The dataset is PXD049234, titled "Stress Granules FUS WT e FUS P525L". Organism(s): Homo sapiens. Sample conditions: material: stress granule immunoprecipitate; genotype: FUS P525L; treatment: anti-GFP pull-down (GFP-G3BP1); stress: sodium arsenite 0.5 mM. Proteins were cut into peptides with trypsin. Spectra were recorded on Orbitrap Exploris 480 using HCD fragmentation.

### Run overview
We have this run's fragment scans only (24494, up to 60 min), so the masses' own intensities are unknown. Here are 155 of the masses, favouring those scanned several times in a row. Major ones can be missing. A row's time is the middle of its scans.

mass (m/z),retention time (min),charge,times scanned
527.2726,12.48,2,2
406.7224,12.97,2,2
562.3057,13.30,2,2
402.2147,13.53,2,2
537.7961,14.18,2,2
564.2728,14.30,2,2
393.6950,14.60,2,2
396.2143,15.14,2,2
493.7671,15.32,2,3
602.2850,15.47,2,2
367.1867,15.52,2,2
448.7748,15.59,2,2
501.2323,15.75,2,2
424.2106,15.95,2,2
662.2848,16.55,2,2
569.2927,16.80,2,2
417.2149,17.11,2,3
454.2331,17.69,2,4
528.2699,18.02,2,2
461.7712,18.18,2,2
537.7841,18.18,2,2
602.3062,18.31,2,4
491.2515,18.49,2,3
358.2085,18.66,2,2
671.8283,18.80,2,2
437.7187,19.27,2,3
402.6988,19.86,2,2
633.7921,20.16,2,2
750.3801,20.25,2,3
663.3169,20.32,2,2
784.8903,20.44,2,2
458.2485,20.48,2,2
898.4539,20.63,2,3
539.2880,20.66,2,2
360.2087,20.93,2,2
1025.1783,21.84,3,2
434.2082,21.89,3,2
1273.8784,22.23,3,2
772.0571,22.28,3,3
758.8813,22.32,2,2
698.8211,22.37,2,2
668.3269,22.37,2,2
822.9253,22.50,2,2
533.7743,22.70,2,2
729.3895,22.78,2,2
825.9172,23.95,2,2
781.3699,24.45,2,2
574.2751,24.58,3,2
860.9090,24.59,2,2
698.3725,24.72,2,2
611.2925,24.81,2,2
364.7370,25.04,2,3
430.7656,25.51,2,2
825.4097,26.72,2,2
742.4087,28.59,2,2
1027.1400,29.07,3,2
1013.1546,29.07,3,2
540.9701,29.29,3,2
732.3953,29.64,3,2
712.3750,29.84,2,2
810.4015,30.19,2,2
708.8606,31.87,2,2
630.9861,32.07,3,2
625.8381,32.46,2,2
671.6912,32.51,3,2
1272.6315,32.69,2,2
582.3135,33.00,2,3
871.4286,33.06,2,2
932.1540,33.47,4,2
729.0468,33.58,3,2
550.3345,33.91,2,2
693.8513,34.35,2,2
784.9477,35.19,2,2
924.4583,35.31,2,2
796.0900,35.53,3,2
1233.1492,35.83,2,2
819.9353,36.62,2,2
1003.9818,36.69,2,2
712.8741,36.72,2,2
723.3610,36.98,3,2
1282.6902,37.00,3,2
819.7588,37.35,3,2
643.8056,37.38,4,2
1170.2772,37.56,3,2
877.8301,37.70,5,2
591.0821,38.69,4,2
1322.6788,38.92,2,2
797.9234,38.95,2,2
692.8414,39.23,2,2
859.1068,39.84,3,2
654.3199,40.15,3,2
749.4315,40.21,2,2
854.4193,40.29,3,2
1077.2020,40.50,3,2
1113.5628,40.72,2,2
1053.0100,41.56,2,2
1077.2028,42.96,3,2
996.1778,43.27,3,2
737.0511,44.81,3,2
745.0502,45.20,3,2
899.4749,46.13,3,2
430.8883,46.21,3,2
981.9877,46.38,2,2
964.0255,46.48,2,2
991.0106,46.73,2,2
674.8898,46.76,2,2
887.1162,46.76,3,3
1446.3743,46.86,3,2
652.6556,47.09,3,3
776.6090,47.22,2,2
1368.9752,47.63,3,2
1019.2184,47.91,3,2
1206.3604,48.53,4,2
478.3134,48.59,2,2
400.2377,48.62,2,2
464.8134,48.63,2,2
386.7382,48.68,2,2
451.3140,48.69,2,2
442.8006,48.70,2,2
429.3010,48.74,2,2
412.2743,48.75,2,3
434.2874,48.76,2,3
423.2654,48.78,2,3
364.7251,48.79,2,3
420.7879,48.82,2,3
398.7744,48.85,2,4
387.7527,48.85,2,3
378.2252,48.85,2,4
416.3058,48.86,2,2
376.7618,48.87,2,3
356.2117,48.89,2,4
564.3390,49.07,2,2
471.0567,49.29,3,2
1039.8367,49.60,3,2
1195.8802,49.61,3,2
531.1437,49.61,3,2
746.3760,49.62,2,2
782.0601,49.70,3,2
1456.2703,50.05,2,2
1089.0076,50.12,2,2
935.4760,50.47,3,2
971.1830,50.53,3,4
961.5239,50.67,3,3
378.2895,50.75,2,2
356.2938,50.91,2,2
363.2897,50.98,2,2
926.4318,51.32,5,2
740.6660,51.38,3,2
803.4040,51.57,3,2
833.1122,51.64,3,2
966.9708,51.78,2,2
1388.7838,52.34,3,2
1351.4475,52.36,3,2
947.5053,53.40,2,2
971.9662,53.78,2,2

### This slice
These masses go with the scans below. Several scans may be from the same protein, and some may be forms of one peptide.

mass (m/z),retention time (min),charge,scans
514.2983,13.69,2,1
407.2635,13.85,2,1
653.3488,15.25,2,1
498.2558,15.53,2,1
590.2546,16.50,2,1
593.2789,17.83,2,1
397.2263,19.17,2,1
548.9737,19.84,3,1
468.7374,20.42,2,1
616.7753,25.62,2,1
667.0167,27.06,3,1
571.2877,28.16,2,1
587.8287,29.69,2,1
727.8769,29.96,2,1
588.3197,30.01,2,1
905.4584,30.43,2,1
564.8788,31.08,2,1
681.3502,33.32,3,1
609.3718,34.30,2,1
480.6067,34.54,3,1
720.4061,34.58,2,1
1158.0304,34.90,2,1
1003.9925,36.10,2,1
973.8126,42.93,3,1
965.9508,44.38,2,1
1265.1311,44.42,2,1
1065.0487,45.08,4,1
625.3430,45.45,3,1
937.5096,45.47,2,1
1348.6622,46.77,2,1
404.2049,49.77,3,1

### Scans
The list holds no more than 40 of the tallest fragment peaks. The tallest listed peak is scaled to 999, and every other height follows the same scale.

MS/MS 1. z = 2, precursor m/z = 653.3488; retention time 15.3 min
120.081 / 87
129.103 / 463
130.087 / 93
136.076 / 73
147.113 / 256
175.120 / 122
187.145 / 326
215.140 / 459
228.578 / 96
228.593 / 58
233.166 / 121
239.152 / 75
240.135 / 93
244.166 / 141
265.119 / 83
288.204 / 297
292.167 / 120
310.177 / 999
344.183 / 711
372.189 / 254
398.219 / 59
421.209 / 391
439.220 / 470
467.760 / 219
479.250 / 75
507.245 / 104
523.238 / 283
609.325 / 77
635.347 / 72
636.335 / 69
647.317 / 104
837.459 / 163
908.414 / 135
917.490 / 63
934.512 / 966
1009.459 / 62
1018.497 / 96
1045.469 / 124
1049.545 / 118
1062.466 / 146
What each peak is:
| m/z | ion |
|---|---|
| 175.120 | y1 |
| 239.152 | b2-18 |
| 240.135 | b2-17 |
| 288.204 | y2 |
| 372.189 | b3 |
| 467.760 | y8(2+) |
| 647.317 | internal-PPVTHD |
| 837.459 | y7 |
| 917.490 | y8-17 |
| 934.512 | y8 |
| 1018.497 | b9 |
| 1049.545 | y9 |
Sequences that fit:
#1 KQDPPVTHDLR | 0.99
Source protein: DnaJ homolog subfamily B member 1 (DNAJB1, P25685)

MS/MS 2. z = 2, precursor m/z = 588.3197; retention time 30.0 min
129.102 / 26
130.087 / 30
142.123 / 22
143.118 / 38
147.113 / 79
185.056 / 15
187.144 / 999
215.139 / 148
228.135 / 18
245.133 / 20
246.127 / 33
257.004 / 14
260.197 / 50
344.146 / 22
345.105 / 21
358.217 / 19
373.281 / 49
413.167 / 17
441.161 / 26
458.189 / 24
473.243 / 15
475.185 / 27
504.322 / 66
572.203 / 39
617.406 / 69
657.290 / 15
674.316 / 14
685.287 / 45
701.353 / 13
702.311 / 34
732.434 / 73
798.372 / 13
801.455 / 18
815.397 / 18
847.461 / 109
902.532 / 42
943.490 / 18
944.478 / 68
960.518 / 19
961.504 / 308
What each peak is:
| m/z | ion |
|---|---|
| 129.102 | y1-18 |
| 130.087 | y1-17 |
| 147.113 | y1 |
| 187.144 | a2 |
| 215.139 | b2 |
| 228.135 | internal-LN |
| 245.133 | internal-IM |
| 260.197 | y2 |
| 344.146 | internal-N(deam)DI |
| 345.105 | internal-NN(deam)D |
| 358.217 | internal-IML |
| 373.281 | y3 |
| 458.189 | internal-LNN(deam)D |
| 473.243 | internal-DIML |
| 475.185 | internal-N(deam)DIM |
| 504.322 | y4 |
| 617.406 | y5 |
| 732.434 | y6 |
| 847.461 | y7 |
| 943.490 | y8-18 |
| 944.478 | y8-17 |
| 961.504 | y8 |
Sequences that fit:
#1 TLNN(deam)DIMLIK | 0.98
Source protein: Serine protease 1 (PRSS1, P00760, Bos taurus), a common contaminant

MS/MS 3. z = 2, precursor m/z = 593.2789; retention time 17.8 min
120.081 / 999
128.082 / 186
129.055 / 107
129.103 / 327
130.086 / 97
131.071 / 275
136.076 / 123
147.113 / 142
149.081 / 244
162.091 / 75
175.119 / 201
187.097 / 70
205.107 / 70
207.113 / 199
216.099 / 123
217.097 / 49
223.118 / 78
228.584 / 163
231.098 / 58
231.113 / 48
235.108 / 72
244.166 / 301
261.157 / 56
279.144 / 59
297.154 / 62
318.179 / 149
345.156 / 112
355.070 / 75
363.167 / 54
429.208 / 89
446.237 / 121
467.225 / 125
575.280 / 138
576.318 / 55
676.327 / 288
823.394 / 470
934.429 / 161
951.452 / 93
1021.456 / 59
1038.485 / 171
What each peak is:
| m/z | ion |
|---|---|
| 120.081 | immonium F |
| 129.103 | y1-18 |
| 130.086 | y1-17 |
| 147.113 | y1 |
| 207.113 | a2 |
| 216.099 | internal-SQ |
| 217.097 | b2-18 |
| 231.098 | internal-TE |
| 235.108 | b2 |
| 261.157 | y2 |
| 318.179 | y3 |
| 345.156 | b3-18 |
| 363.167 | b3 |
| 429.208 | y4-17 |
| 446.237 | y4 |
| 467.225 | y8-18(2+) |
| 575.280 | y5 |
| 676.327 | y6 |
| 823.394 | y7 |
| 934.429 | y8-17 |
| 951.452 | y8 |
| 1038.485 | y9 |
Sequences that fit:
#1 FSQFTEQGNK | 0.99
Source protein: 2'-5'-oligoadenylate synthase 3 (OAS3, Q9Y6K5)

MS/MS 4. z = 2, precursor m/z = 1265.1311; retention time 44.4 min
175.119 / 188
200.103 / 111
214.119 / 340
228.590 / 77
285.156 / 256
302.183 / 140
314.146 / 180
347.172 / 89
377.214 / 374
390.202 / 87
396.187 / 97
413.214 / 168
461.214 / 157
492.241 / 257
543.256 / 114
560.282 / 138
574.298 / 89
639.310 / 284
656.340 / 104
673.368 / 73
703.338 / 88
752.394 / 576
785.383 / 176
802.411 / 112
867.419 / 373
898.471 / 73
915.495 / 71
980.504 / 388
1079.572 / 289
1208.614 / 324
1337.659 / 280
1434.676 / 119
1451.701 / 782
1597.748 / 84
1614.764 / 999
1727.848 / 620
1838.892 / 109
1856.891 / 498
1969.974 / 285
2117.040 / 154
What each peak is:
| m/z | ion |
|---|---|
| 175.119 | y1 |
| 200.103 | internal-AQ |
| 214.119 | b2 |
| 285.156 | b3 |
| 314.146 | internal-NAQ |
| 347.172 | internal-AQF |
| 377.214 | y3 |
| 390.202 | internal-FLE |
| 396.187 | b4-17 |
| 413.214 | b4 |
| 461.214 | internal-NAQF |
| 492.241 | y4 |
| 543.256 | b5-17 |
| 560.282 | b5 |
| 639.310 | y5 |
| 656.340 | b6-17 |
| 673.368 | b6 |
| 752.394 | y6 |
| 785.383 | b7-17 |
| 802.411 | b7 |
| 867.419 | y7 |
| 898.471 | b8-17 |
| 915.495 | b8 |
| 980.504 | y8 |
| 1079.572 | y9 |
| 1208.614 | y10 |
| 1337.659 | y11 |
| 1434.676 | y12-17 |
| 1451.701 | y12 |
| 1597.748 | y13-17 |
| 1614.764 | y13 |
| 1727.848 | y14 |
| 1838.892 | y15-18 |
| 1856.891 | y15 |
| 1969.974 | y16 |
| 2117.040 | y17 |
Sequences that fit:
#1 VNAQFLELYNEEVLDLFDTTR | 0.99
Source protein: Kinesin-like protein KIF21A (KIF21A, Q7Z4S6)

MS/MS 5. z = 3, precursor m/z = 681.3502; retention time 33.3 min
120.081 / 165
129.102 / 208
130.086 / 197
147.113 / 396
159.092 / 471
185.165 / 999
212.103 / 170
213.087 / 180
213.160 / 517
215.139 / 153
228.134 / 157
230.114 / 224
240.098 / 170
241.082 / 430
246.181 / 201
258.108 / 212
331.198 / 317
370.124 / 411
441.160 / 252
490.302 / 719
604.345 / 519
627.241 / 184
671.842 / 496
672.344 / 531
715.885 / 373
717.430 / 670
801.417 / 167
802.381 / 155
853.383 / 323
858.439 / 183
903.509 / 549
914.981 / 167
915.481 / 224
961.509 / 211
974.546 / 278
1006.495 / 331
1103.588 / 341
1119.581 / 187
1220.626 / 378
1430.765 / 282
What each peak is:
| m/z | ion |
|---|---|
| 120.081 | immonium F |
| 129.102 | y1-18 |
| 130.086 | y1-17 |
| 147.113 | y1 |
| 961.509 | y8 |
Sequences that fit:
#1 EAMLHLGIDTPTQNNIFK | 0.60
Source protein: Unconventional myosin-XIX (MYO19, Q96H55), if the peptide is right

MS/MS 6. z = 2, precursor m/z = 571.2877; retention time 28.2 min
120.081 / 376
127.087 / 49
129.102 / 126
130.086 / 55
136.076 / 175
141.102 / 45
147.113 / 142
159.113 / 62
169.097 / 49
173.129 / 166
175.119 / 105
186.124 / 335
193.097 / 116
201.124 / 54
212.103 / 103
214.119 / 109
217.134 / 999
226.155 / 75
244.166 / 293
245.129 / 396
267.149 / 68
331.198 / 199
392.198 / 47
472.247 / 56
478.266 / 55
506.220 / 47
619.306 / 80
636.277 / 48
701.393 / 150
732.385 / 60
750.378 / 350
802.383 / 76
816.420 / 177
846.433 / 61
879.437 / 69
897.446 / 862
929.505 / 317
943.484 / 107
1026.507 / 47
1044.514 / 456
What each peak is:
| m/z | ion |
|---|---|
| 120.081 | immonium F |
| 129.102 | y1-18 |
| 130.086 | y1-17 |
| 147.113 | y1 |
| 217.134 | a2 |
| 226.155 | y2-18 |
| 244.166 | y2 |
| 245.129 | b2 |
| 331.198 | y3 |
| 392.198 | b3 |
| 478.266 | y4 |
| 750.378 | y7 |
| 879.437 | y8-18 |
| 897.446 | y8 |
| 1026.507 | y9-18 |
| 1044.514 | y9 |
Sequences that fit:
#1 PFFGNTFSPK | 0.99
Source protein: Protein chibby homolog 1 (CBY1, Q9Y3M2)

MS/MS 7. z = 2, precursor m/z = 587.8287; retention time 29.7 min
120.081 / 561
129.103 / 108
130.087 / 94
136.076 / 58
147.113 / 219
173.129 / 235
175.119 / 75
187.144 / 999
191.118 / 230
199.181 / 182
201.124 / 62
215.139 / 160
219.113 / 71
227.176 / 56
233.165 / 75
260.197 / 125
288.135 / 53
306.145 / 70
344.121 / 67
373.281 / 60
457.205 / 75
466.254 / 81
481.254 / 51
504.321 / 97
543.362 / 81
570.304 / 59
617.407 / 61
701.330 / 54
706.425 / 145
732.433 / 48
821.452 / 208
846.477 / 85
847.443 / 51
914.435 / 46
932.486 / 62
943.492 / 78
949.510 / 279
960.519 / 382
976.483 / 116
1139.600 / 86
Against scan 2, this peptide measures about 0.98 Da lighter. The peaks in common include that scan's b2, y1, y2, y3, y4, y5 and y6. Moved by the same mass: scan 2's y7 to 846.477, y8 to 960.519.
What each peak is:
| m/z | ion |
|---|---|
| 129.103 | y1-18 |
| 130.087 | y1-17 |
| 147.113 | y1 |
| 187.144 | a2 |
| 215.139 | b2 |
| 260.197 | y2 |
| 344.121 | internal-NND |
| 373.281 | y3 |
| 457.205 | internal-LNND |
| 504.321 | y4 |
| 617.407 | y5 |
| 732.433 | y6 |
| 846.477 | y7 |
| 943.492 | y8-17 |
| 960.519 | y8 |
Sequences that fit:
#1 TLNNDIMLIK | 0.99
Source protein: Serine protease 1 (PRSS1, P00760, Bos taurus), a common contaminant
Another precursor seems to contribute: LLQDYGLVVR (2+), giving y1 175.119, b2 227.176, y5 543.362, y6 706.425, y7 821.452, y8 949.510

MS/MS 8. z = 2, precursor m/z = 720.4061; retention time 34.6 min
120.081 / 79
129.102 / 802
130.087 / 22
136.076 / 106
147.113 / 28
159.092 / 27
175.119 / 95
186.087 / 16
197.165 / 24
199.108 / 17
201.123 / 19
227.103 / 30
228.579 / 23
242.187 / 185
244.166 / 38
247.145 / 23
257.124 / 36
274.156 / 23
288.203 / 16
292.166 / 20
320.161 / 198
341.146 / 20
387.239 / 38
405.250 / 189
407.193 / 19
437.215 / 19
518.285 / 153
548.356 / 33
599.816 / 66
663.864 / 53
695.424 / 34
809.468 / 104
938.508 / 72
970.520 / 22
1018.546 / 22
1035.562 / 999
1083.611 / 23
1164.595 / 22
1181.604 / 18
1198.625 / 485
What each peak is:
| m/z | ion |
|---|---|
| 120.081 | immonium F |
| 136.076 | immonium Y |
| 175.119 | y1 |
| 199.108 | internal-PE-28 |
| 227.103 | internal-PE |
| 242.187 | b2 |
| 288.203 | y2 |
| 292.166 | internal-KY |
| 341.146 | internal-PEN |
| 387.239 | b3-18 |
| 405.250 | b3 |
| 518.285 | y8(2+) |
| 548.356 | y4 |
| 599.816 | y9(2+) |
| 663.864 | y10(2+) |
| 695.424 | y5 |
| 809.468 | y6 |
| 938.508 | y7 |
| 1035.562 | y8 |
| 1181.604 | y9-17 |
| 1198.625 | y9 |
Sequences that fit:
#1 IKYPENFFLLR | 0.99
Source protein: Serine/threonine-protein phosphatase PP1-alpha catalytic subunit (PPP1CA, P62136) (or a close relative)

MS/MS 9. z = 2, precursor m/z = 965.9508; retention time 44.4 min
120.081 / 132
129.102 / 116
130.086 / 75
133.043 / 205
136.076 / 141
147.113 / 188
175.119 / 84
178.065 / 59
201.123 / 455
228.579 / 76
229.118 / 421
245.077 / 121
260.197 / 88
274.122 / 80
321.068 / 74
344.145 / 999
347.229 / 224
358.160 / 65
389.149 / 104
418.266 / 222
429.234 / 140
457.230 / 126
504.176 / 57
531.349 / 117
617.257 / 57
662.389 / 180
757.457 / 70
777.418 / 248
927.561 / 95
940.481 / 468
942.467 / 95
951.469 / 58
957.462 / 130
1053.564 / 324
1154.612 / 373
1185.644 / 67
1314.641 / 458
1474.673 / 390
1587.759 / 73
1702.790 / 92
What each peak is:
| m/z | ion |
|---|---|
| 129.102 | y1-18 |
| 130.086 | y1-17 |
| 133.043 | immonium C(cam) |
| 136.076 | immonium Y |
| 147.113 | y1 |
| 201.123 | a2 |
| 229.118 | b2 |
| 245.077 | internal-ED |
| 260.197 | y2 |
| 274.122 | internal-LC(cam) |
| 321.068 | internal-C(cam)C(cam) |
| 344.145 | b3 |
| 347.229 | y3 |
| 358.160 | internal-EDL |
| 389.149 | internal-DLC(cam) |
| 418.266 | y4 |
| 429.234 | a4 |
| 457.230 | b4 |
| 531.349 | y5 |
| 617.257 | b5 |
| 662.389 | y6 |
| 777.418 | y7 |
| 940.481 | y8 |
| 1053.564 | y9 |
| 1154.612 | y10 |
| 1314.641 | y11 |
| 1474.673 | y12 |
| 1587.759 | y13 |
| 1702.790 | y14 |
Sequences that fit:
#1 VEDLC(cam)C(cam)TLYDMLASIK | 0.99
Source protein: Activating signal cointegrator 1 complex subunit 3 (ASCC3, Q8N3C0)

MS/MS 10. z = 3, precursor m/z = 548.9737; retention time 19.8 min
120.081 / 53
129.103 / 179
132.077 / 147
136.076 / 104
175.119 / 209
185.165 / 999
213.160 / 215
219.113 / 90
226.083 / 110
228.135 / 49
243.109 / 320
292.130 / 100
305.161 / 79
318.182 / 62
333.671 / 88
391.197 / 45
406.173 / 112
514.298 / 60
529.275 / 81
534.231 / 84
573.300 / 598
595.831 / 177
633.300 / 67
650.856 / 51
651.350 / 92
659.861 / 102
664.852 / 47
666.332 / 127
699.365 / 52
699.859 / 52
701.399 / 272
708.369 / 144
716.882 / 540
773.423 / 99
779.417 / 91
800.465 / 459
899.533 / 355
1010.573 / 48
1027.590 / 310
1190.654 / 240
What each peak is:
| m/z | ion |
|---|---|
| 136.076 | immonium Y |
| 175.119 | y1 |
| 185.165 | a2 |
| 213.160 | b2 |
| 228.135 | internal-IN |
| 243.109 | internal-NQ |
| 292.130 | internal-QY |
| 391.197 | internal-YQV |
| 406.173 | internal-NQY |
| 514.298 | y9(2+) |
| 534.231 | internal-NQYQ |
| 573.300 | y5 |
| 595.831 | y10(2+) |
| 650.856 | y11-18(2+) |
| 651.350 | y11-17(2+) |
| 659.861 | y11(2+) |
| 701.399 | y6 |
| 708.369 | y12-17(2+) |
| 716.882 | y12(2+) |
| 773.423 | y13(2+) |
| 800.465 | y7 |
| 899.533 | y8 |
| 1010.573 | y9-17 |
| 1027.590 | y9 |
| 1190.654 | y10 |
Sequences that fit:
#1 VINQYQVVKPTAER | 0.99
Source protein: Ubiquitin carboxyl-terminal hydrolase 10 (USP10, Q14694)
Another precursor seems to contribute: FAVLHGEAPR (2+), giving b2 219.113, b3 318.182, y5 529.275, y6 666.332, y7 779.417

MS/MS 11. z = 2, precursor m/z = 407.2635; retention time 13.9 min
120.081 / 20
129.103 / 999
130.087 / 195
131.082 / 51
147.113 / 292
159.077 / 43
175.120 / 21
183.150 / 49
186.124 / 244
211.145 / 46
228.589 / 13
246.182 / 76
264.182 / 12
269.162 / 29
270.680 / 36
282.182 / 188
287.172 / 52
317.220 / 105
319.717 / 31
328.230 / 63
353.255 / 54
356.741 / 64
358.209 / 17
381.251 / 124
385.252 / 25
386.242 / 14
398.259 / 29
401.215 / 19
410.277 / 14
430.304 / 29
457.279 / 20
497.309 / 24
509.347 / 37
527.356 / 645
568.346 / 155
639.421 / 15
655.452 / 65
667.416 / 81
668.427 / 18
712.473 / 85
What each peak is:
| m/z | ion |
|---|---|
| 129.103 | y1-18 |
| 130.087 | y1-17 |
| 131.082 | a2 |
| 147.113 | y1 |
| 159.077 | b2 |
| 183.150 | internal-PI-28 |
| 186.124 | internal-GK |
| 211.145 | internal-PI |
| 246.182 | y2 |
| 264.182 | y5(2+) |
| 269.162 | b3-18 |
| 282.182 | internal-PIA |
| 287.172 | b3 |
| 317.220 | y3 |
| 319.717 | y6-17(2+) |
| 328.230 | y6(2+) |
| 356.741 | y7(2+) |
| 381.251 | internal-PIAV |
| 398.259 | precursor-18(2+) |
| 410.277 | internal-KPIA |
| 430.304 | y4 |
| 497.309 | b5 |
| 527.356 | y5 |
| 568.346 | b6 |
| 639.421 | a7 |
| 655.452 | y6 |
| 667.416 | b7 |
| 712.473 | y7 |
Sequences that fit:
#1 TGKPIAVK | 0.99
Source protein: Cold shock domain-containing protein E1 (CSDE1, O75534)

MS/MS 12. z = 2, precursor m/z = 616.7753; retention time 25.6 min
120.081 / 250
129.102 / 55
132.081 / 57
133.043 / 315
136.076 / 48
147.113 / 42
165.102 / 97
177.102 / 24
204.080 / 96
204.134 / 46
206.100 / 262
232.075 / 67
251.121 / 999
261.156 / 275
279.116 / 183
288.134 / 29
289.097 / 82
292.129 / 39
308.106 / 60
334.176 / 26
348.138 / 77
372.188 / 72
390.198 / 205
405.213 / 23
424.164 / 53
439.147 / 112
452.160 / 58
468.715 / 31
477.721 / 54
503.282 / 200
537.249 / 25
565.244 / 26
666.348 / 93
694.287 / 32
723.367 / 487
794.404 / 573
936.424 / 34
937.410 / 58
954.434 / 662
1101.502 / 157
What each peak is:
| m/z | ion |
|---|---|
| 120.081 | immonium F |
| 129.102 | y1-18 |
| 133.043 | immonium C(cam) |
| 136.076 | immonium Y |
| 147.113 | y1 |
| 204.080 | internal-C(cam)A-28 |
| 204.134 | y2 |
| 232.075 | internal-C(cam)A |
| 251.121 | a2 |
| 261.156 | y3 |
| 279.116 | b2 |
| 289.097 | internal-C(cam)AG |
| 292.129 | internal-AGY |
| 308.106 | internal-FC(cam) |
| 334.176 | internal-GYL |
| 372.188 | y4-18 |
| 390.198 | y4 |
| 405.213 | internal-AGYL |
| 439.147 | b3 |
| 452.160 | internal-C(cam)AGY |
| 468.715 | y9-18(2+) |
| 477.721 | y9(2+) |
| 503.282 | y5 |
| 666.348 | y6 |
| 723.367 | y7 |
| 794.404 | y8 |
| 936.424 | y9-18 |
| 937.410 | y9-17 |
| 954.434 | y9 |
| 1101.502 | y10 |
Sequences that fit:
#1 MFC(cam)AGYLEGGK | 0.99
Source protein: Serine protease 1 (PRSS1, P00760, Bos taurus), a common contaminant

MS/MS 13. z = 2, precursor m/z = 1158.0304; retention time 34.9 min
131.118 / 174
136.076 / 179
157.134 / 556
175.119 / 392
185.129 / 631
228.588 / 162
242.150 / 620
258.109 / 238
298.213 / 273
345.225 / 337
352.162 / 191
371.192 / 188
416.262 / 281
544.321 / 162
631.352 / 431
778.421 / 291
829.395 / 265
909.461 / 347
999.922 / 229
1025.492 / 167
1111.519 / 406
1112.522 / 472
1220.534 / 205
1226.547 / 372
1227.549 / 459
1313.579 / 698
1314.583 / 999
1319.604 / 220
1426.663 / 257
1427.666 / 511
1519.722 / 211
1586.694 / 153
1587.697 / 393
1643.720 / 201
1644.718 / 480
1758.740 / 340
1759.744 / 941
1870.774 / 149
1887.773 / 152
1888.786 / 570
What each peak is:
| m/z | ion |
|---|---|
| 175.119 | y1 |
| 352.162 | b3 |
| 829.395 | y6 |
| 1220.534 | y9 |
| 1319.604 | y10 |
| 1519.722 | y12 |
Sequences that fit:
#1 DVHEDSLTVVFEN(deam)NWQPER | 0.85
Source protein: RNA-binding protein FXR1 (FXR1, P51114)

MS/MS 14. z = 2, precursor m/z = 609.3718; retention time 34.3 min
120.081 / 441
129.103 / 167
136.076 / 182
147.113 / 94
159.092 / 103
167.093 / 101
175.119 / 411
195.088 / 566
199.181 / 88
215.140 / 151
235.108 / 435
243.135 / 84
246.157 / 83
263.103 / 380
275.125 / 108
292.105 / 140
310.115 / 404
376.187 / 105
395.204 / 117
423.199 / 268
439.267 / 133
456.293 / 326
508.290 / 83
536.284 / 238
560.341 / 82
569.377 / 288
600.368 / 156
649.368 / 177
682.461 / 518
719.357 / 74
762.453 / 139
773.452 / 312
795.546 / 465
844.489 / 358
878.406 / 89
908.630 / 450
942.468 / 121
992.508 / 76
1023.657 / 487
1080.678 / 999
What each peak is:
| m/z | ion |
|---|---|
| 167.093 | a2 |
| 175.119 | y1 |
| 195.088 | b2 |
| 292.105 | b3-18 |
| 310.115 | b3 |
| 395.204 | a4 |
| 423.199 | b4 |
| 439.267 | y4-17 |
| 456.293 | y4 |
| 508.290 | a5 |
| 536.284 | b5 |
| 569.377 | y5 |
| 600.368 | precursor-18(2+) |
| 649.368 | b6 |
| 682.461 | y6 |
| 762.453 | b7 |
| 795.546 | y7 |
| 908.630 | y8 |
| 1023.657 | y9 |
| 1080.678 | y10 |
Sequences that fit:
#1 HGDLLLLPALR | 0.99
Source protein: Beta-1,3-galactosyltransferase 6 (B3GALT6, Q96L58)
Another precursor seems to contribute: DFLAGGVAAAISK (2+), giving y1 147.113, b2 263.103, b3 376.187, y6 560.341, y9 773.452, y10 844.489

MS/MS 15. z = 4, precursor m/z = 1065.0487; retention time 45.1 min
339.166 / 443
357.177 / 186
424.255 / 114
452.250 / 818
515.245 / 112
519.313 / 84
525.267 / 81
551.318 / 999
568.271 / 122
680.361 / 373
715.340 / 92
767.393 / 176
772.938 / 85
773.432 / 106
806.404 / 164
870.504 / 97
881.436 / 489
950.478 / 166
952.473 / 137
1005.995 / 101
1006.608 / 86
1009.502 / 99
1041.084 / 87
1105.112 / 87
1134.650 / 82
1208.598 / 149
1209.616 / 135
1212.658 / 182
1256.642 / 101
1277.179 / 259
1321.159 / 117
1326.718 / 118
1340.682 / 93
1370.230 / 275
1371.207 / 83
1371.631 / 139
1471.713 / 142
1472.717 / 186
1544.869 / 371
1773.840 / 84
What each peak is:
| m/z | ion |
|---|---|
| 519.313 | y5 |
| 715.340 | b6 |
| 772.938 | y14(2+) |
| 1134.650 | y10 |
| 1371.631 | b11 |
| 1544.869 | y14 |
Sequences that fit:
#1 AQLESWWQDQVPSLSLQFPEQNVPEALQFQLVSTALK isolated at M+2 | 0.55
Source protein: 2'-5'-oligoadenylate synthase 3 (OAS3, Q9Y6K5), if the peptide is right

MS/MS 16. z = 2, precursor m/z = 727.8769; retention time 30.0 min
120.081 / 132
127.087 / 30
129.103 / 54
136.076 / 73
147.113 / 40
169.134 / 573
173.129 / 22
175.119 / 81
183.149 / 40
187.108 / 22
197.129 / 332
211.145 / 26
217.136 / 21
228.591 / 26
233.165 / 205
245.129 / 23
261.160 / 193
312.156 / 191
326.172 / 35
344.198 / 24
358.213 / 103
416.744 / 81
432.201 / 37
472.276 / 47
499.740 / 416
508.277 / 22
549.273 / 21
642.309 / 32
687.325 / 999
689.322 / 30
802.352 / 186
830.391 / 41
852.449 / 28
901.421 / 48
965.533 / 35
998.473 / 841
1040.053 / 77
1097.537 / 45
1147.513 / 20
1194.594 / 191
What each peak is:
| m/z | ion |
|---|---|
| 120.081 | immonium F |
| 169.134 | internal-PV-28 |
| 175.119 | y1 |
| 197.129 | internal-PV |
| 233.165 | a2 |
| 245.129 | internal-FP |
| 261.160 | b2 |
| 312.156 | internal-PVD |
| 344.198 | internal-FPV |
| 358.213 | b3 |
| 432.201 | y3 |
| 499.740 | y9(2+) |
| 508.277 | internal-PVPVD |
| 549.273 | y10(2+) |
| 687.325 | y6 |
| 802.352 | y7 |
| 901.421 | y8 |
| 998.473 | y9 |
| 1097.537 | y10 |
| 1194.594 | y11 |
Sequences that fit:
#1 LFPVPVDPGTPC(cam)R | 0.99
Source protein: Migration and invasion-inhibitory protein (MIIP, Q5JXC2)

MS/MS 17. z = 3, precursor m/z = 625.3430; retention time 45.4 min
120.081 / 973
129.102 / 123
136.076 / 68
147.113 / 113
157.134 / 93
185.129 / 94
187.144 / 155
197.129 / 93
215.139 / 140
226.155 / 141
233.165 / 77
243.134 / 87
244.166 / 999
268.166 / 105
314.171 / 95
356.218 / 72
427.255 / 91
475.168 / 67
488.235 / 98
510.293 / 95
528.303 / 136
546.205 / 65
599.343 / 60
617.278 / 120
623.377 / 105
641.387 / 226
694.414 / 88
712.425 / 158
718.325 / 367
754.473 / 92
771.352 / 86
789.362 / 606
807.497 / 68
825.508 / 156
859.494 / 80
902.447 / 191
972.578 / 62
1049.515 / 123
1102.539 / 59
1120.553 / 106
What each peak is:
| m/z | ion |
|---|---|
| 120.081 | immonium F |
| 129.102 | y1-18 |
| 147.113 | y1 |
| 157.134 | internal-AL-28 |
| 185.129 | internal-AL |
| 187.144 | a2 |
| 197.129 | b2-18 |
| 215.139 | b2 |
| 226.155 | y2-18 |
| 243.134 | internal-LE |
| 244.166 | y2 |
| 268.166 | b3-18 |
| 314.171 | internal-ALE |
| 356.218 | internal-LEL |
| 427.255 | internal-ALEL |
| 475.168 | internal-TEED |
| 488.235 | y4 |
| 510.293 | b5-18 |
| 528.303 | b5 |
| 617.278 | y5 |
| 623.377 | b6-18 |
| 641.387 | b6 |
| 718.325 | y6 |
| 754.473 | b7 |
| 771.352 | y7-18 |
| 789.362 | y7 |
| 807.497 | b8-18 |
| 825.508 | b8 |
| 902.447 | y8 |
| 972.578 | b9 |
| 1049.515 | y9 |
| 1102.539 | y10-18 |
| 1120.553 | y10 |
Sequences that fit:
#1 LTALELIAFLATEEDPK | 0.99
Source protein: Activating signal cointegrator 1 complex subunit 3 (ASCC3, Q8N3C0)

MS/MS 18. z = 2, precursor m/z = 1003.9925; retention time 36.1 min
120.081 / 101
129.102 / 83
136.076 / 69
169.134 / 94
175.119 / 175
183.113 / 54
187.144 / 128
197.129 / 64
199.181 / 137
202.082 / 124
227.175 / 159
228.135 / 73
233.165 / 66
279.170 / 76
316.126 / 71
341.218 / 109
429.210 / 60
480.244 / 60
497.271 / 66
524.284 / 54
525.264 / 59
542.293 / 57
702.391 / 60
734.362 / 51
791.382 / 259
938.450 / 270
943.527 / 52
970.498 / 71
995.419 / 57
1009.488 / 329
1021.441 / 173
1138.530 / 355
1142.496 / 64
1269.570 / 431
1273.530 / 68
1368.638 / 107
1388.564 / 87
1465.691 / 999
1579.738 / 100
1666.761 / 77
What each peak is:
| m/z | ion |
|---|---|
| 120.081 | immonium F |
| 169.134 | internal-PV-28 |
| 175.119 | y1 |
| 197.129 | internal-PV |
| 199.181 | a2 |
| 202.082 | internal-NS |
| 227.175 | b2 |
| 228.135 | internal-LN |
| 316.126 | internal-NSN |
| 341.218 | b3 |
| 429.210 | internal-LNSN |
| 524.284 | b5-18 |
| 525.264 | b5-17 |
| 542.293 | b5 |
| 734.362 | y6 |
| 791.382 | y7 |
| 938.450 | y8 |
| 1009.488 | y9 |
| 1138.530 | y10 |
| 1269.570 | y11 |
| 1368.638 | y12 |
| 1465.691 | y13 |
| 1579.738 | y14 |
| 1666.761 | y15 |
Sequences that fit:
#1 ILNSNPVMEAFGNAC(cam)TLR | 0.99
Source protein: Unconventional myosin-XIX (MYO19, Q96H55)

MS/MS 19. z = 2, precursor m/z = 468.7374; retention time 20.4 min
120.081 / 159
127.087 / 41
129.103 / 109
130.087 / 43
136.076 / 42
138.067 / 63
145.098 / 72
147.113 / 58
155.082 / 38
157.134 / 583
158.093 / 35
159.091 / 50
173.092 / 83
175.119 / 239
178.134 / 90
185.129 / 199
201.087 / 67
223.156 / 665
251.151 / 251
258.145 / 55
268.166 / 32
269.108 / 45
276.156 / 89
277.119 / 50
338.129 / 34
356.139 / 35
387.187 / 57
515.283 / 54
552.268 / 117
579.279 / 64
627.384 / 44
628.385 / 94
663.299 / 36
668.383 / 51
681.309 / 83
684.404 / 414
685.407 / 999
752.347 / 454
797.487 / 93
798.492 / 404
What each peak is:
| m/z | ion |
|---|---|
| 120.081 | immonium F |
| 129.103 | y1-18 |
| 130.087 | y1-17 |
| 147.113 | y1 |
| 157.134 | a2 |
| 185.129 | b2 |
| 258.145 | y2-18 |
| 276.156 | y2 |
| 387.187 | y3-18 |
| 552.268 | y4 |
| 663.299 | y5-18 |
| 681.309 | y5 |
| 752.347 | y6 |
Sequences that fit:
#1 ALAEFEEK | 0.99
Source protein: Protein FAM133A (FAM133A, Q8N9E0) (or a close relative)

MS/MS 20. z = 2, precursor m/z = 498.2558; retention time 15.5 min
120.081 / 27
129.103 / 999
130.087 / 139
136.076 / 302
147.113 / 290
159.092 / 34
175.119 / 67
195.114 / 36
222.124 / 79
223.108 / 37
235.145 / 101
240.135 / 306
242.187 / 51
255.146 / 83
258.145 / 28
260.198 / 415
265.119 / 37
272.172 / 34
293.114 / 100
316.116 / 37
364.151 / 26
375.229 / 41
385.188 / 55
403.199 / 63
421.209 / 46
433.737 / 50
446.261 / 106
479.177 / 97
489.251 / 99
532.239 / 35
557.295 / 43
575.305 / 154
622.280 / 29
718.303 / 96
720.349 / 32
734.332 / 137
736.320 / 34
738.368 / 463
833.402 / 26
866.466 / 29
What each peak is:
| m/z | ion |
|---|---|
| 129.103 | y1-18 |
| 130.087 | y1-17 |
| 136.076 | immonium Y |
| 147.113 | y1 |
| 240.135 | b2-18 |
| 242.187 | y2-18 |
| 258.145 | b2 |
| 260.198 | y2 |
| 265.119 | internal-YE-28 |
| 293.114 | internal-YE |
| 316.116 | internal-EAD |
| 364.151 | internal-YEA |
| 375.229 | y3 |
| 403.199 | b3-18 |
| 421.209 | b3 |
| 433.737 | y7(2+) |
| 446.261 | y4 |
| 479.177 | internal-YEAD |
| 489.251 | precursor-18(2+) |
| 532.239 | b4-18 |
| 557.295 | y5-18 |
| 575.305 | y5 |
| 718.303 | b6-18 |
| 736.320 | b6 |
| 738.368 | y6 |
| 866.466 | y7 |
Sequences that fit:
#1 EKYEADLK | 0.99
Source protein: CCR4-NOT transcription complex subunit 3 (CNOT3, O75175)

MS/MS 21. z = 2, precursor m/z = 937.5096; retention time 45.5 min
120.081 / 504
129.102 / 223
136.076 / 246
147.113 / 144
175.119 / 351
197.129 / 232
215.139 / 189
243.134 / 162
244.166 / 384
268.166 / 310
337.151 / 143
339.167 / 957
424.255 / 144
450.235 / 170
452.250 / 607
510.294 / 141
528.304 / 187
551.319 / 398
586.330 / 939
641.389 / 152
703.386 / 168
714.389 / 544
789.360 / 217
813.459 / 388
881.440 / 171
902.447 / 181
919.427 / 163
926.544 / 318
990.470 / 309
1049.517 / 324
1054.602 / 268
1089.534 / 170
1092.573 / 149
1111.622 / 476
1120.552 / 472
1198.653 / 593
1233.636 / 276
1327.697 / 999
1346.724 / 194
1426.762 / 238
The same neutral mass as scan 17, in a different charge state and at about the same time. Recurring here: that scan's b5, b6, y1, y2, y7, y8, y9 and y10.
What each peak is:
| m/z | ion |
|---|---|
| 120.081 | immonium F |
| 129.102 | y1-18 |
| 147.113 | y1 |
| 197.129 | b2-18 |
| 215.139 | b2 |
| 244.166 | y2 |
| 268.166 | b3-18 |
| 510.294 | b5-18 |
| 528.304 | b5 |
| 641.389 | b6 |
| 789.360 | y7 |
| 902.447 | y8 |
| 1049.517 | y9 |
| 1120.552 | y10 |
| 1233.636 | y11 |
| 1346.724 | y12 |
Sequences that fit:
#1 LTALELIAFLATEEDPK | 0.99
Source protein: Activating signal cointegrator 1 complex subunit 3 (ASCC3, Q8N3C0)

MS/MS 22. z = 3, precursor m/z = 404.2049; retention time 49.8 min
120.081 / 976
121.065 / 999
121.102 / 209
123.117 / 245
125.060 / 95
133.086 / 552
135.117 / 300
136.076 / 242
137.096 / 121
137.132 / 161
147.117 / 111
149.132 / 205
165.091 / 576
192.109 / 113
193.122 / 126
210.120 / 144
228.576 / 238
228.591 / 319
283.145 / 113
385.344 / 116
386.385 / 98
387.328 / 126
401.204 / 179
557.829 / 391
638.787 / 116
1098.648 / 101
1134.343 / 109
What each peak is: no assignments
Sequences that fit: unidentified

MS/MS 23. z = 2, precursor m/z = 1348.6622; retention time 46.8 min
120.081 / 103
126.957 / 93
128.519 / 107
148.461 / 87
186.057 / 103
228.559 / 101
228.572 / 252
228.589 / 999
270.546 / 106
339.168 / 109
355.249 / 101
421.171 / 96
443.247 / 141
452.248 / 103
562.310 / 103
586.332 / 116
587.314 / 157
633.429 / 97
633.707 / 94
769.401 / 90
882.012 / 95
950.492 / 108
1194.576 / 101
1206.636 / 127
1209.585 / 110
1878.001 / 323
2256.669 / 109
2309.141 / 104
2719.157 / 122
What each peak is: no assignments
Sequences that fit: none found

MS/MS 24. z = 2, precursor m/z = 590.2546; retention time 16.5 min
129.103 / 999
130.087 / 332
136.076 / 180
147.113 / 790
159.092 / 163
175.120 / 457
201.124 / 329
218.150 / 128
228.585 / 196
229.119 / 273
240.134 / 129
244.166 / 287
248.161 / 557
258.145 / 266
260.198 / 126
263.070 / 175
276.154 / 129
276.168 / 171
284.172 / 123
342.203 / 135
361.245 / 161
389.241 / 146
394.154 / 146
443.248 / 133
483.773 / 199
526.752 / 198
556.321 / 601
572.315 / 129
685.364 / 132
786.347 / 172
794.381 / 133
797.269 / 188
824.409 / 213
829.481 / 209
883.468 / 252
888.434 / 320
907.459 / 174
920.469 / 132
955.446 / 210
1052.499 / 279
What each peak is:
| m/z | ion |
|---|---|
| 129.103 | y1-18 |
| 130.087 | y1-17 |
| 147.113 | y1 |
| 284.172 | y2 |
| 394.154 | b3 |
| 786.347 | y6 |
| 797.269 | b6 |
Sequences that fit:
#1 C(pyrocam)LHENC(cam)VHK | 0.60
Source protein: 2'-5'-oligoadenylate synthase 3 (OAS3, Q9Y6K5), if the peptide is right

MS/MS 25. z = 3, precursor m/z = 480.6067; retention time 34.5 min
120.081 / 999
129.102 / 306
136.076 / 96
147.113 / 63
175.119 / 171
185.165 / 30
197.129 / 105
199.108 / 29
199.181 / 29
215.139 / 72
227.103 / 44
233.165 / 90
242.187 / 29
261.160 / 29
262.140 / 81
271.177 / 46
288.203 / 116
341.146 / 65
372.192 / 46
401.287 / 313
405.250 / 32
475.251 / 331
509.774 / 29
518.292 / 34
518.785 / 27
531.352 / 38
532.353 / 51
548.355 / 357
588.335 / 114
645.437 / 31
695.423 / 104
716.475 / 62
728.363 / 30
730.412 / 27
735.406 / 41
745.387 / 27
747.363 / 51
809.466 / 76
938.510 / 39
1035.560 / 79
The same neutral mass as scan 8, at another charge and at about the same time. Shared peaks include scan 8's b3, y1, y2, y4, y5, y6, y7 and y8.
What each peak is:
| m/z | ion |
|---|---|
| 120.081 | immonium F |
| 136.076 | immonium Y |
| 175.119 | y1 |
| 199.108 | internal-PE-28 |
| 227.103 | internal-PE |
| 233.165 | internal-FL-28 |
| 242.187 | b2 |
| 261.160 | internal-FL |
| 271.177 | y2-17 |
| 288.203 | y2 |
| 341.146 | internal-PEN |
| 401.287 | y3 |
| 405.250 | b3 |
| 509.774 | y8-17(2+) |
| 548.355 | y4 |
| 695.423 | y5 |
| 728.363 | b6-17 |
| 745.387 | b6 |
| 809.466 | y6 |
| 938.510 | y7 |
| 1035.560 | y8 |
Sequences that fit:
#1 IKYPENFFLLR | 0.99
Source protein: Serine/threonine-protein phosphatase PP1-alpha catalytic subunit (PPP1CA, P62136) (or a close relative)

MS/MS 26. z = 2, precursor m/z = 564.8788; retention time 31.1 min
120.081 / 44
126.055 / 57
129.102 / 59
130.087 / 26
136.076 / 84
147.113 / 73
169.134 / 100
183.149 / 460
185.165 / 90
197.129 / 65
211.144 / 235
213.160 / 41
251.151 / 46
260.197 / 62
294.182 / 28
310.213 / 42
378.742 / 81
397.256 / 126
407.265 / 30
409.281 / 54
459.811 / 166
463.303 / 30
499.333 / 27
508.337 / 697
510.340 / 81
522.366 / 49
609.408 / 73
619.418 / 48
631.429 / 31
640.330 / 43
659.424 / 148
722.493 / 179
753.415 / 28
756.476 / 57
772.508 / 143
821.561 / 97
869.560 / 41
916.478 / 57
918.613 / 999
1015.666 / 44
What each peak is:
| m/z | ion |
|---|---|
| 129.102 | y1-18 |
| 130.087 | y1-17 |
| 147.113 | y1 |
| 169.134 | internal-PV-28 |
| 183.149 | a2 |
| 185.165 | internal-VL-28 |
| 197.129 | internal-PV |
| 211.144 | b2 |
| 213.160 | internal-VL |
| 251.151 | internal-LH |
| 260.197 | y2 |
| 294.182 | internal-PPV |
| 310.213 | internal-PVL |
| 397.256 | y3 |
| 407.265 | b4 |
| 409.281 | internal-PVLV |
| 459.811 | y8(2+) |
| 463.303 | internal-LVLH |
| 508.337 | y9(2+) |
| 510.340 | y4 |
| 522.366 | internal-PVLVL |
| 609.408 | y5 |
| 619.418 | b6 |
| 659.424 | internal-PVLVLH |
| 722.493 | y6 |
| 821.561 | y7 |
| 869.560 | b8 |
| 918.613 | y8 |
| 1015.666 | y9 |
Sequences that fit:
#1 LPPVLVLHLK | 0.99
Source protein: Ubiquitin carboxyl-terminal hydrolase 10 (USP10, Q14694)

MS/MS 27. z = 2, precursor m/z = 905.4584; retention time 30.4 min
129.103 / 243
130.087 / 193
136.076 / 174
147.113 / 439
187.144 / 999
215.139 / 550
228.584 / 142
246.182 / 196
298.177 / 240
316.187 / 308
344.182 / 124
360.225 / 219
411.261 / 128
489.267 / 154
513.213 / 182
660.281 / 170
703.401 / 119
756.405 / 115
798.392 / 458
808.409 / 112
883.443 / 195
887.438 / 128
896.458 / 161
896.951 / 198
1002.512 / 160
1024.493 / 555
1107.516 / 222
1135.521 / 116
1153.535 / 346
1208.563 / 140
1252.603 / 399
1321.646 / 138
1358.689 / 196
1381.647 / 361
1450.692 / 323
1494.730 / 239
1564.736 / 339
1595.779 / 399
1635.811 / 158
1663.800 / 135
What each peak is: no assignments
Sequences that fit: unassigned

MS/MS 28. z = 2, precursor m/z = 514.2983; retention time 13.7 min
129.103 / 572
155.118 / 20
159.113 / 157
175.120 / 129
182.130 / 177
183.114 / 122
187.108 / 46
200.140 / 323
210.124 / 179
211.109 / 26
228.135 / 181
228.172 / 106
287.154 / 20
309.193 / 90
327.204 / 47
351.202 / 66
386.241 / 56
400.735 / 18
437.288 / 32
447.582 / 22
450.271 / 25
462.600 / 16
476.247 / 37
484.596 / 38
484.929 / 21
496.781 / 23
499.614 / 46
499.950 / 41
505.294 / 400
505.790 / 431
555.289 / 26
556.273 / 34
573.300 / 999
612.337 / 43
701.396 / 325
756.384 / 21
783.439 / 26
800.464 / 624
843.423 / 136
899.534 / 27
Compared with scan 10, the neutral mass is about 617.32 Da lighter. Shared peaks include scan 10's y1, y5, y6, y7 and y8. Shifted by that mass, divided by the ion's charge: scan 10's y11(2+) to 351.202 (y6(2+) here).
What each peak is:
| m/z | ion |
|---|---|
| 175.120 | y1 |
| 200.140 | a2 |
| 210.124 | b2-18 |
| 211.109 | b2-17 |
| 228.135 | b2 |
| 228.172 | internal-VK |
| 287.154 | y5(2+) |
| 309.193 | b3-18 |
| 327.204 | b3 |
| 351.202 | y6(2+) |
| 400.735 | y7(2+) |
| 437.288 | b4-18 |
| 450.271 | y8(2+) |
| 476.247 | y4 |
| 505.294 | precursor-18(2+) |
| 505.790 | precursor-17(2+) |
| 555.289 | y5-18 |
| 556.273 | y5-17 |
| 573.300 | y5 |
| 701.396 | y6 |
| 783.439 | y7-17 |
| 800.464 | y7 |
| 899.534 | y8 |
Sequences that fit:
#1 QVVKPTAER | 0.99
Source protein: Ubiquitin carboxyl-terminal hydrolase 10 (USP10, Q14694)

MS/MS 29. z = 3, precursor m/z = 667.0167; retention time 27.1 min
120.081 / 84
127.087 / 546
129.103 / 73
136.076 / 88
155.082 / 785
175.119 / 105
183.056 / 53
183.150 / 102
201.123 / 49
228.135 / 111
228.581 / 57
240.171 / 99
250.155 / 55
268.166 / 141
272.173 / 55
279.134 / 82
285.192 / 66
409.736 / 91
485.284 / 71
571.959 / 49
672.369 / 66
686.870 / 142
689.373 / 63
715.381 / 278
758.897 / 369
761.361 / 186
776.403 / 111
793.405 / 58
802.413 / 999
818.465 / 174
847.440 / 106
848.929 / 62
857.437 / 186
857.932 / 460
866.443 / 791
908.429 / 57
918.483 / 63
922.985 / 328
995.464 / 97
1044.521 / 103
What each peak is:
| m/z | ion |
|---|---|
| 127.087 | a2 |
| 136.076 | immonium Y |
| 155.082 | b2 |
| 175.119 | y1 |
| 228.135 | internal-LN |
| 240.171 | a3 |
| 250.155 | b3-18 |
| 268.166 | b3 |
| 272.173 | y2 |
| 409.736 | y6(2+) |
| 686.870 | y11(2+) |
| 715.381 | y12(2+) |
| 758.897 | y13(2+) |
| 793.405 | y14-18(2+) |
| 802.413 | y14(2+) |
| 818.465 | y6 |
| 857.437 | y15-18(2+) |
| 857.932 | y15-17(2+) |
| 866.443 | y15(2+) |
| 922.985 | y16(2+) |
| 1044.521 | y8-17 |
Sequences that fit:
#1 GPIQSSGPTIQDYLNRPR | 0.90

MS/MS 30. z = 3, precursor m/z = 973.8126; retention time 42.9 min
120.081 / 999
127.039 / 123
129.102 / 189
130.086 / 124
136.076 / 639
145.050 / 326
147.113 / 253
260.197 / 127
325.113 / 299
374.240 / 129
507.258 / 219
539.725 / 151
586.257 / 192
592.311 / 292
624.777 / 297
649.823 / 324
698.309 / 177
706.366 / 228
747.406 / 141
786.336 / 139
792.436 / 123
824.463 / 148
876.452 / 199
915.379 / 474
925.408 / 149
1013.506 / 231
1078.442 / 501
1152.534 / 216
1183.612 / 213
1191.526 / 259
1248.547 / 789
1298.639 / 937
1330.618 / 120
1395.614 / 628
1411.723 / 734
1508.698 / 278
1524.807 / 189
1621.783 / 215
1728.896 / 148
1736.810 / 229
What each peak is:
| m/z | ion |
|---|---|
| 120.081 | immonium F |
| 129.102 | y1-18 |
| 130.086 | y1-17 |
| 136.076 | immonium Y |
| 147.113 | y1 |
| 260.197 | y2 |
| 374.240 | y3 |
| 507.258 | y8(2+) |
| 539.725 | b9(2+) |
| 586.257 | b5 |
| 592.311 | y10(2+) |
| 624.777 | b11(2+) |
| 649.823 | y11(2+) |
| 698.309 | b12(2+) |
| 706.366 | y12(2+) |
| 747.406 | y6 |
| 786.336 | b7 |
| 876.452 | y7 |
| 915.379 | b8 |
| 1013.506 | y8 |
| 1078.442 | b9 |
| 1183.612 | y10 |
| 1191.526 | b10 |
| 1248.547 | b11 |
| 1298.639 | y11 |
| 1330.618 | b23(2+) |
| 1395.614 | b12 |
| 1411.723 | y12 |
| 1508.698 | b13 |
| 1524.807 | y13 |
| 1621.783 | b14 |
| 1728.896 | y15 |
| 1736.810 | b15 |
Sequences that fit:
#1 GRQEDAEEYLGFILN(deam)GLHEEMLNLK | 0.99
Source protein: Ubiquitin carboxyl-terminal hydrolase 10 (USP10, Q14694)

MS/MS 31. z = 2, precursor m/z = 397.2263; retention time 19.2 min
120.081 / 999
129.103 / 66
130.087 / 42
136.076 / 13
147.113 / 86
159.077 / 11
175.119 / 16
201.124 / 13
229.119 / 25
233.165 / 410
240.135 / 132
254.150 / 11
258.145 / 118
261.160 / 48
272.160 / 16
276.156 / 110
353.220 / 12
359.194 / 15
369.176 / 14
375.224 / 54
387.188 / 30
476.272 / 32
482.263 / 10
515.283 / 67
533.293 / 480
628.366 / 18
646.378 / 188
What each peak is:
| m/z | ion |
|---|---|
| 120.081 | immonium F |
| 129.103 | y1-18 |
| 130.087 | y1-17 |
| 147.113 | y1 |
| 159.077 | internal-GT |
| 201.124 | internal-TV |
| 229.119 | internal-VE |
| 233.165 | a2 |
| 254.150 | internal-LGT-18 |
| 258.145 | y2-18 |
| 261.160 | b2 |
| 272.160 | internal-LGT |
| 276.156 | y2 |
| 375.224 | y3 |
| 387.188 | internal-GTVE |
| 476.272 | y4 |
| 515.283 | y5-18 |
| 533.293 | y5 |
| 628.366 | y6-18 |
| 646.378 | y6 |
Sequences that fit:
#1 FLGTVEK | 0.99
Source protein: Cold shock domain-containing protein E1 (CSDE1, O75534)

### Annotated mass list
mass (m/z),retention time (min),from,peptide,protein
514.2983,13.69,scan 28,QVVKPTAER,USP10
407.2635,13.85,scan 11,TGKPIAVK,CSDE1
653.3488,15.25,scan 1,KQDPPVTHDLR,DNAJB1
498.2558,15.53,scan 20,EKYEADLK,CNOT3
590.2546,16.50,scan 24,C(pyrocam)LHENC(cam)VHK (uncertain),"OAS3, if the peptide is right"
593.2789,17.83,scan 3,FSQFTEQGNK,OAS3
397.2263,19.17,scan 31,FLGTVEK,CSDE1
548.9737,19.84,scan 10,VINQYQVVKPTAER,USP10
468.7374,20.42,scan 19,ALAEFEEK,FAM133A (or a close relative)
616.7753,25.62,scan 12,MFC(cam)AGYLEGGK,"PRSS1 of Bos taurus, a contaminant"
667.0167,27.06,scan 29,GPIQSSGPTIQDYLNRPR,-
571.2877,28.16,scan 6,PFFGNTFSPK,CBY1
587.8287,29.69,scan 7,TLNNDIMLIK,"PRSS1 of Bos taurus, a contaminant"
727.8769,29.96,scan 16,LFPVPVDPGTPC(cam)R,MIIP
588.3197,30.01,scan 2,TLNN(deam)DIMLIK,"PRSS1 of Bos taurus, a contaminant"
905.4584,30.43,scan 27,unknown,-
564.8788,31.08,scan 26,LPPVLVLHLK,USP10
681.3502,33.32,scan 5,EAMLHLGIDTPTQNNIFK (uncertain),"MYO19, if the peptide is right"
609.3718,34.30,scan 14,HGDLLLLPALR,B3GALT6
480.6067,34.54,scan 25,IKYPENFFLLR,PPP1CA (or a close relative)
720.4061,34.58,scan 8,IKYPENFFLLR,PPP1CA (or a close relative)
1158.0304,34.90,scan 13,DVHEDSLTVVFEN(deam)NWQPER,FXR1
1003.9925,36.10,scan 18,ILNSNPVMEAFGNAC(cam)TLR,MYO19
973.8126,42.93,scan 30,GRQEDAEEYLGFILN(deam)GLHEEMLNLK,USP10
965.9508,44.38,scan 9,VEDLC(cam)C(cam)TLYDMLASIK,ASCC3
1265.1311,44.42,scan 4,VNAQFLELYNEEVLDLFDTTR,KIF21A
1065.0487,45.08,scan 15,AQLESWWQDQVPSLSLQFPEQNVPEALQFQLVSTALK isolated at M+2 (uncertain),"OAS3, if the peptide is right"
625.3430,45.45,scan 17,LTALELIAFLATEEDPK,ASCC3
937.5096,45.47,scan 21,LTALELIAFLATEEDPK,ASCC3
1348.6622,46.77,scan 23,unknown,-
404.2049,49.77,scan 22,unknown,-

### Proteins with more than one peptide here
- Scans 2, 7 and 12: 2 peptides of Serine protease 1 (PRSS1, P00760, Bos taurus), a common contaminant. These scans cover residues 103-112 and 183-193 of its 246 residues.
- Scans 9, 17 and 21: 2 peptides of Activating signal cointegrator 1 complex subunit 3 (ASCC3, Q8N3C0). These scans cover residues 244-259 and 1570-1586 of its 2202 residues.
- Scans 10, 26, 28 and 30: 4 peptides of Ubiquitin carboxyl-terminal hydrolase 10 (USP10, Q14694). These scans cover residues 519-543, 678-687 and 772-785 of its 798 residues.
- Scans 11 and 31: 2 peptides of Cold shock domain-containing protein E1 (CSDE1, O75534). These scans cover residues 79-86 and 428-434 of its 798 residues.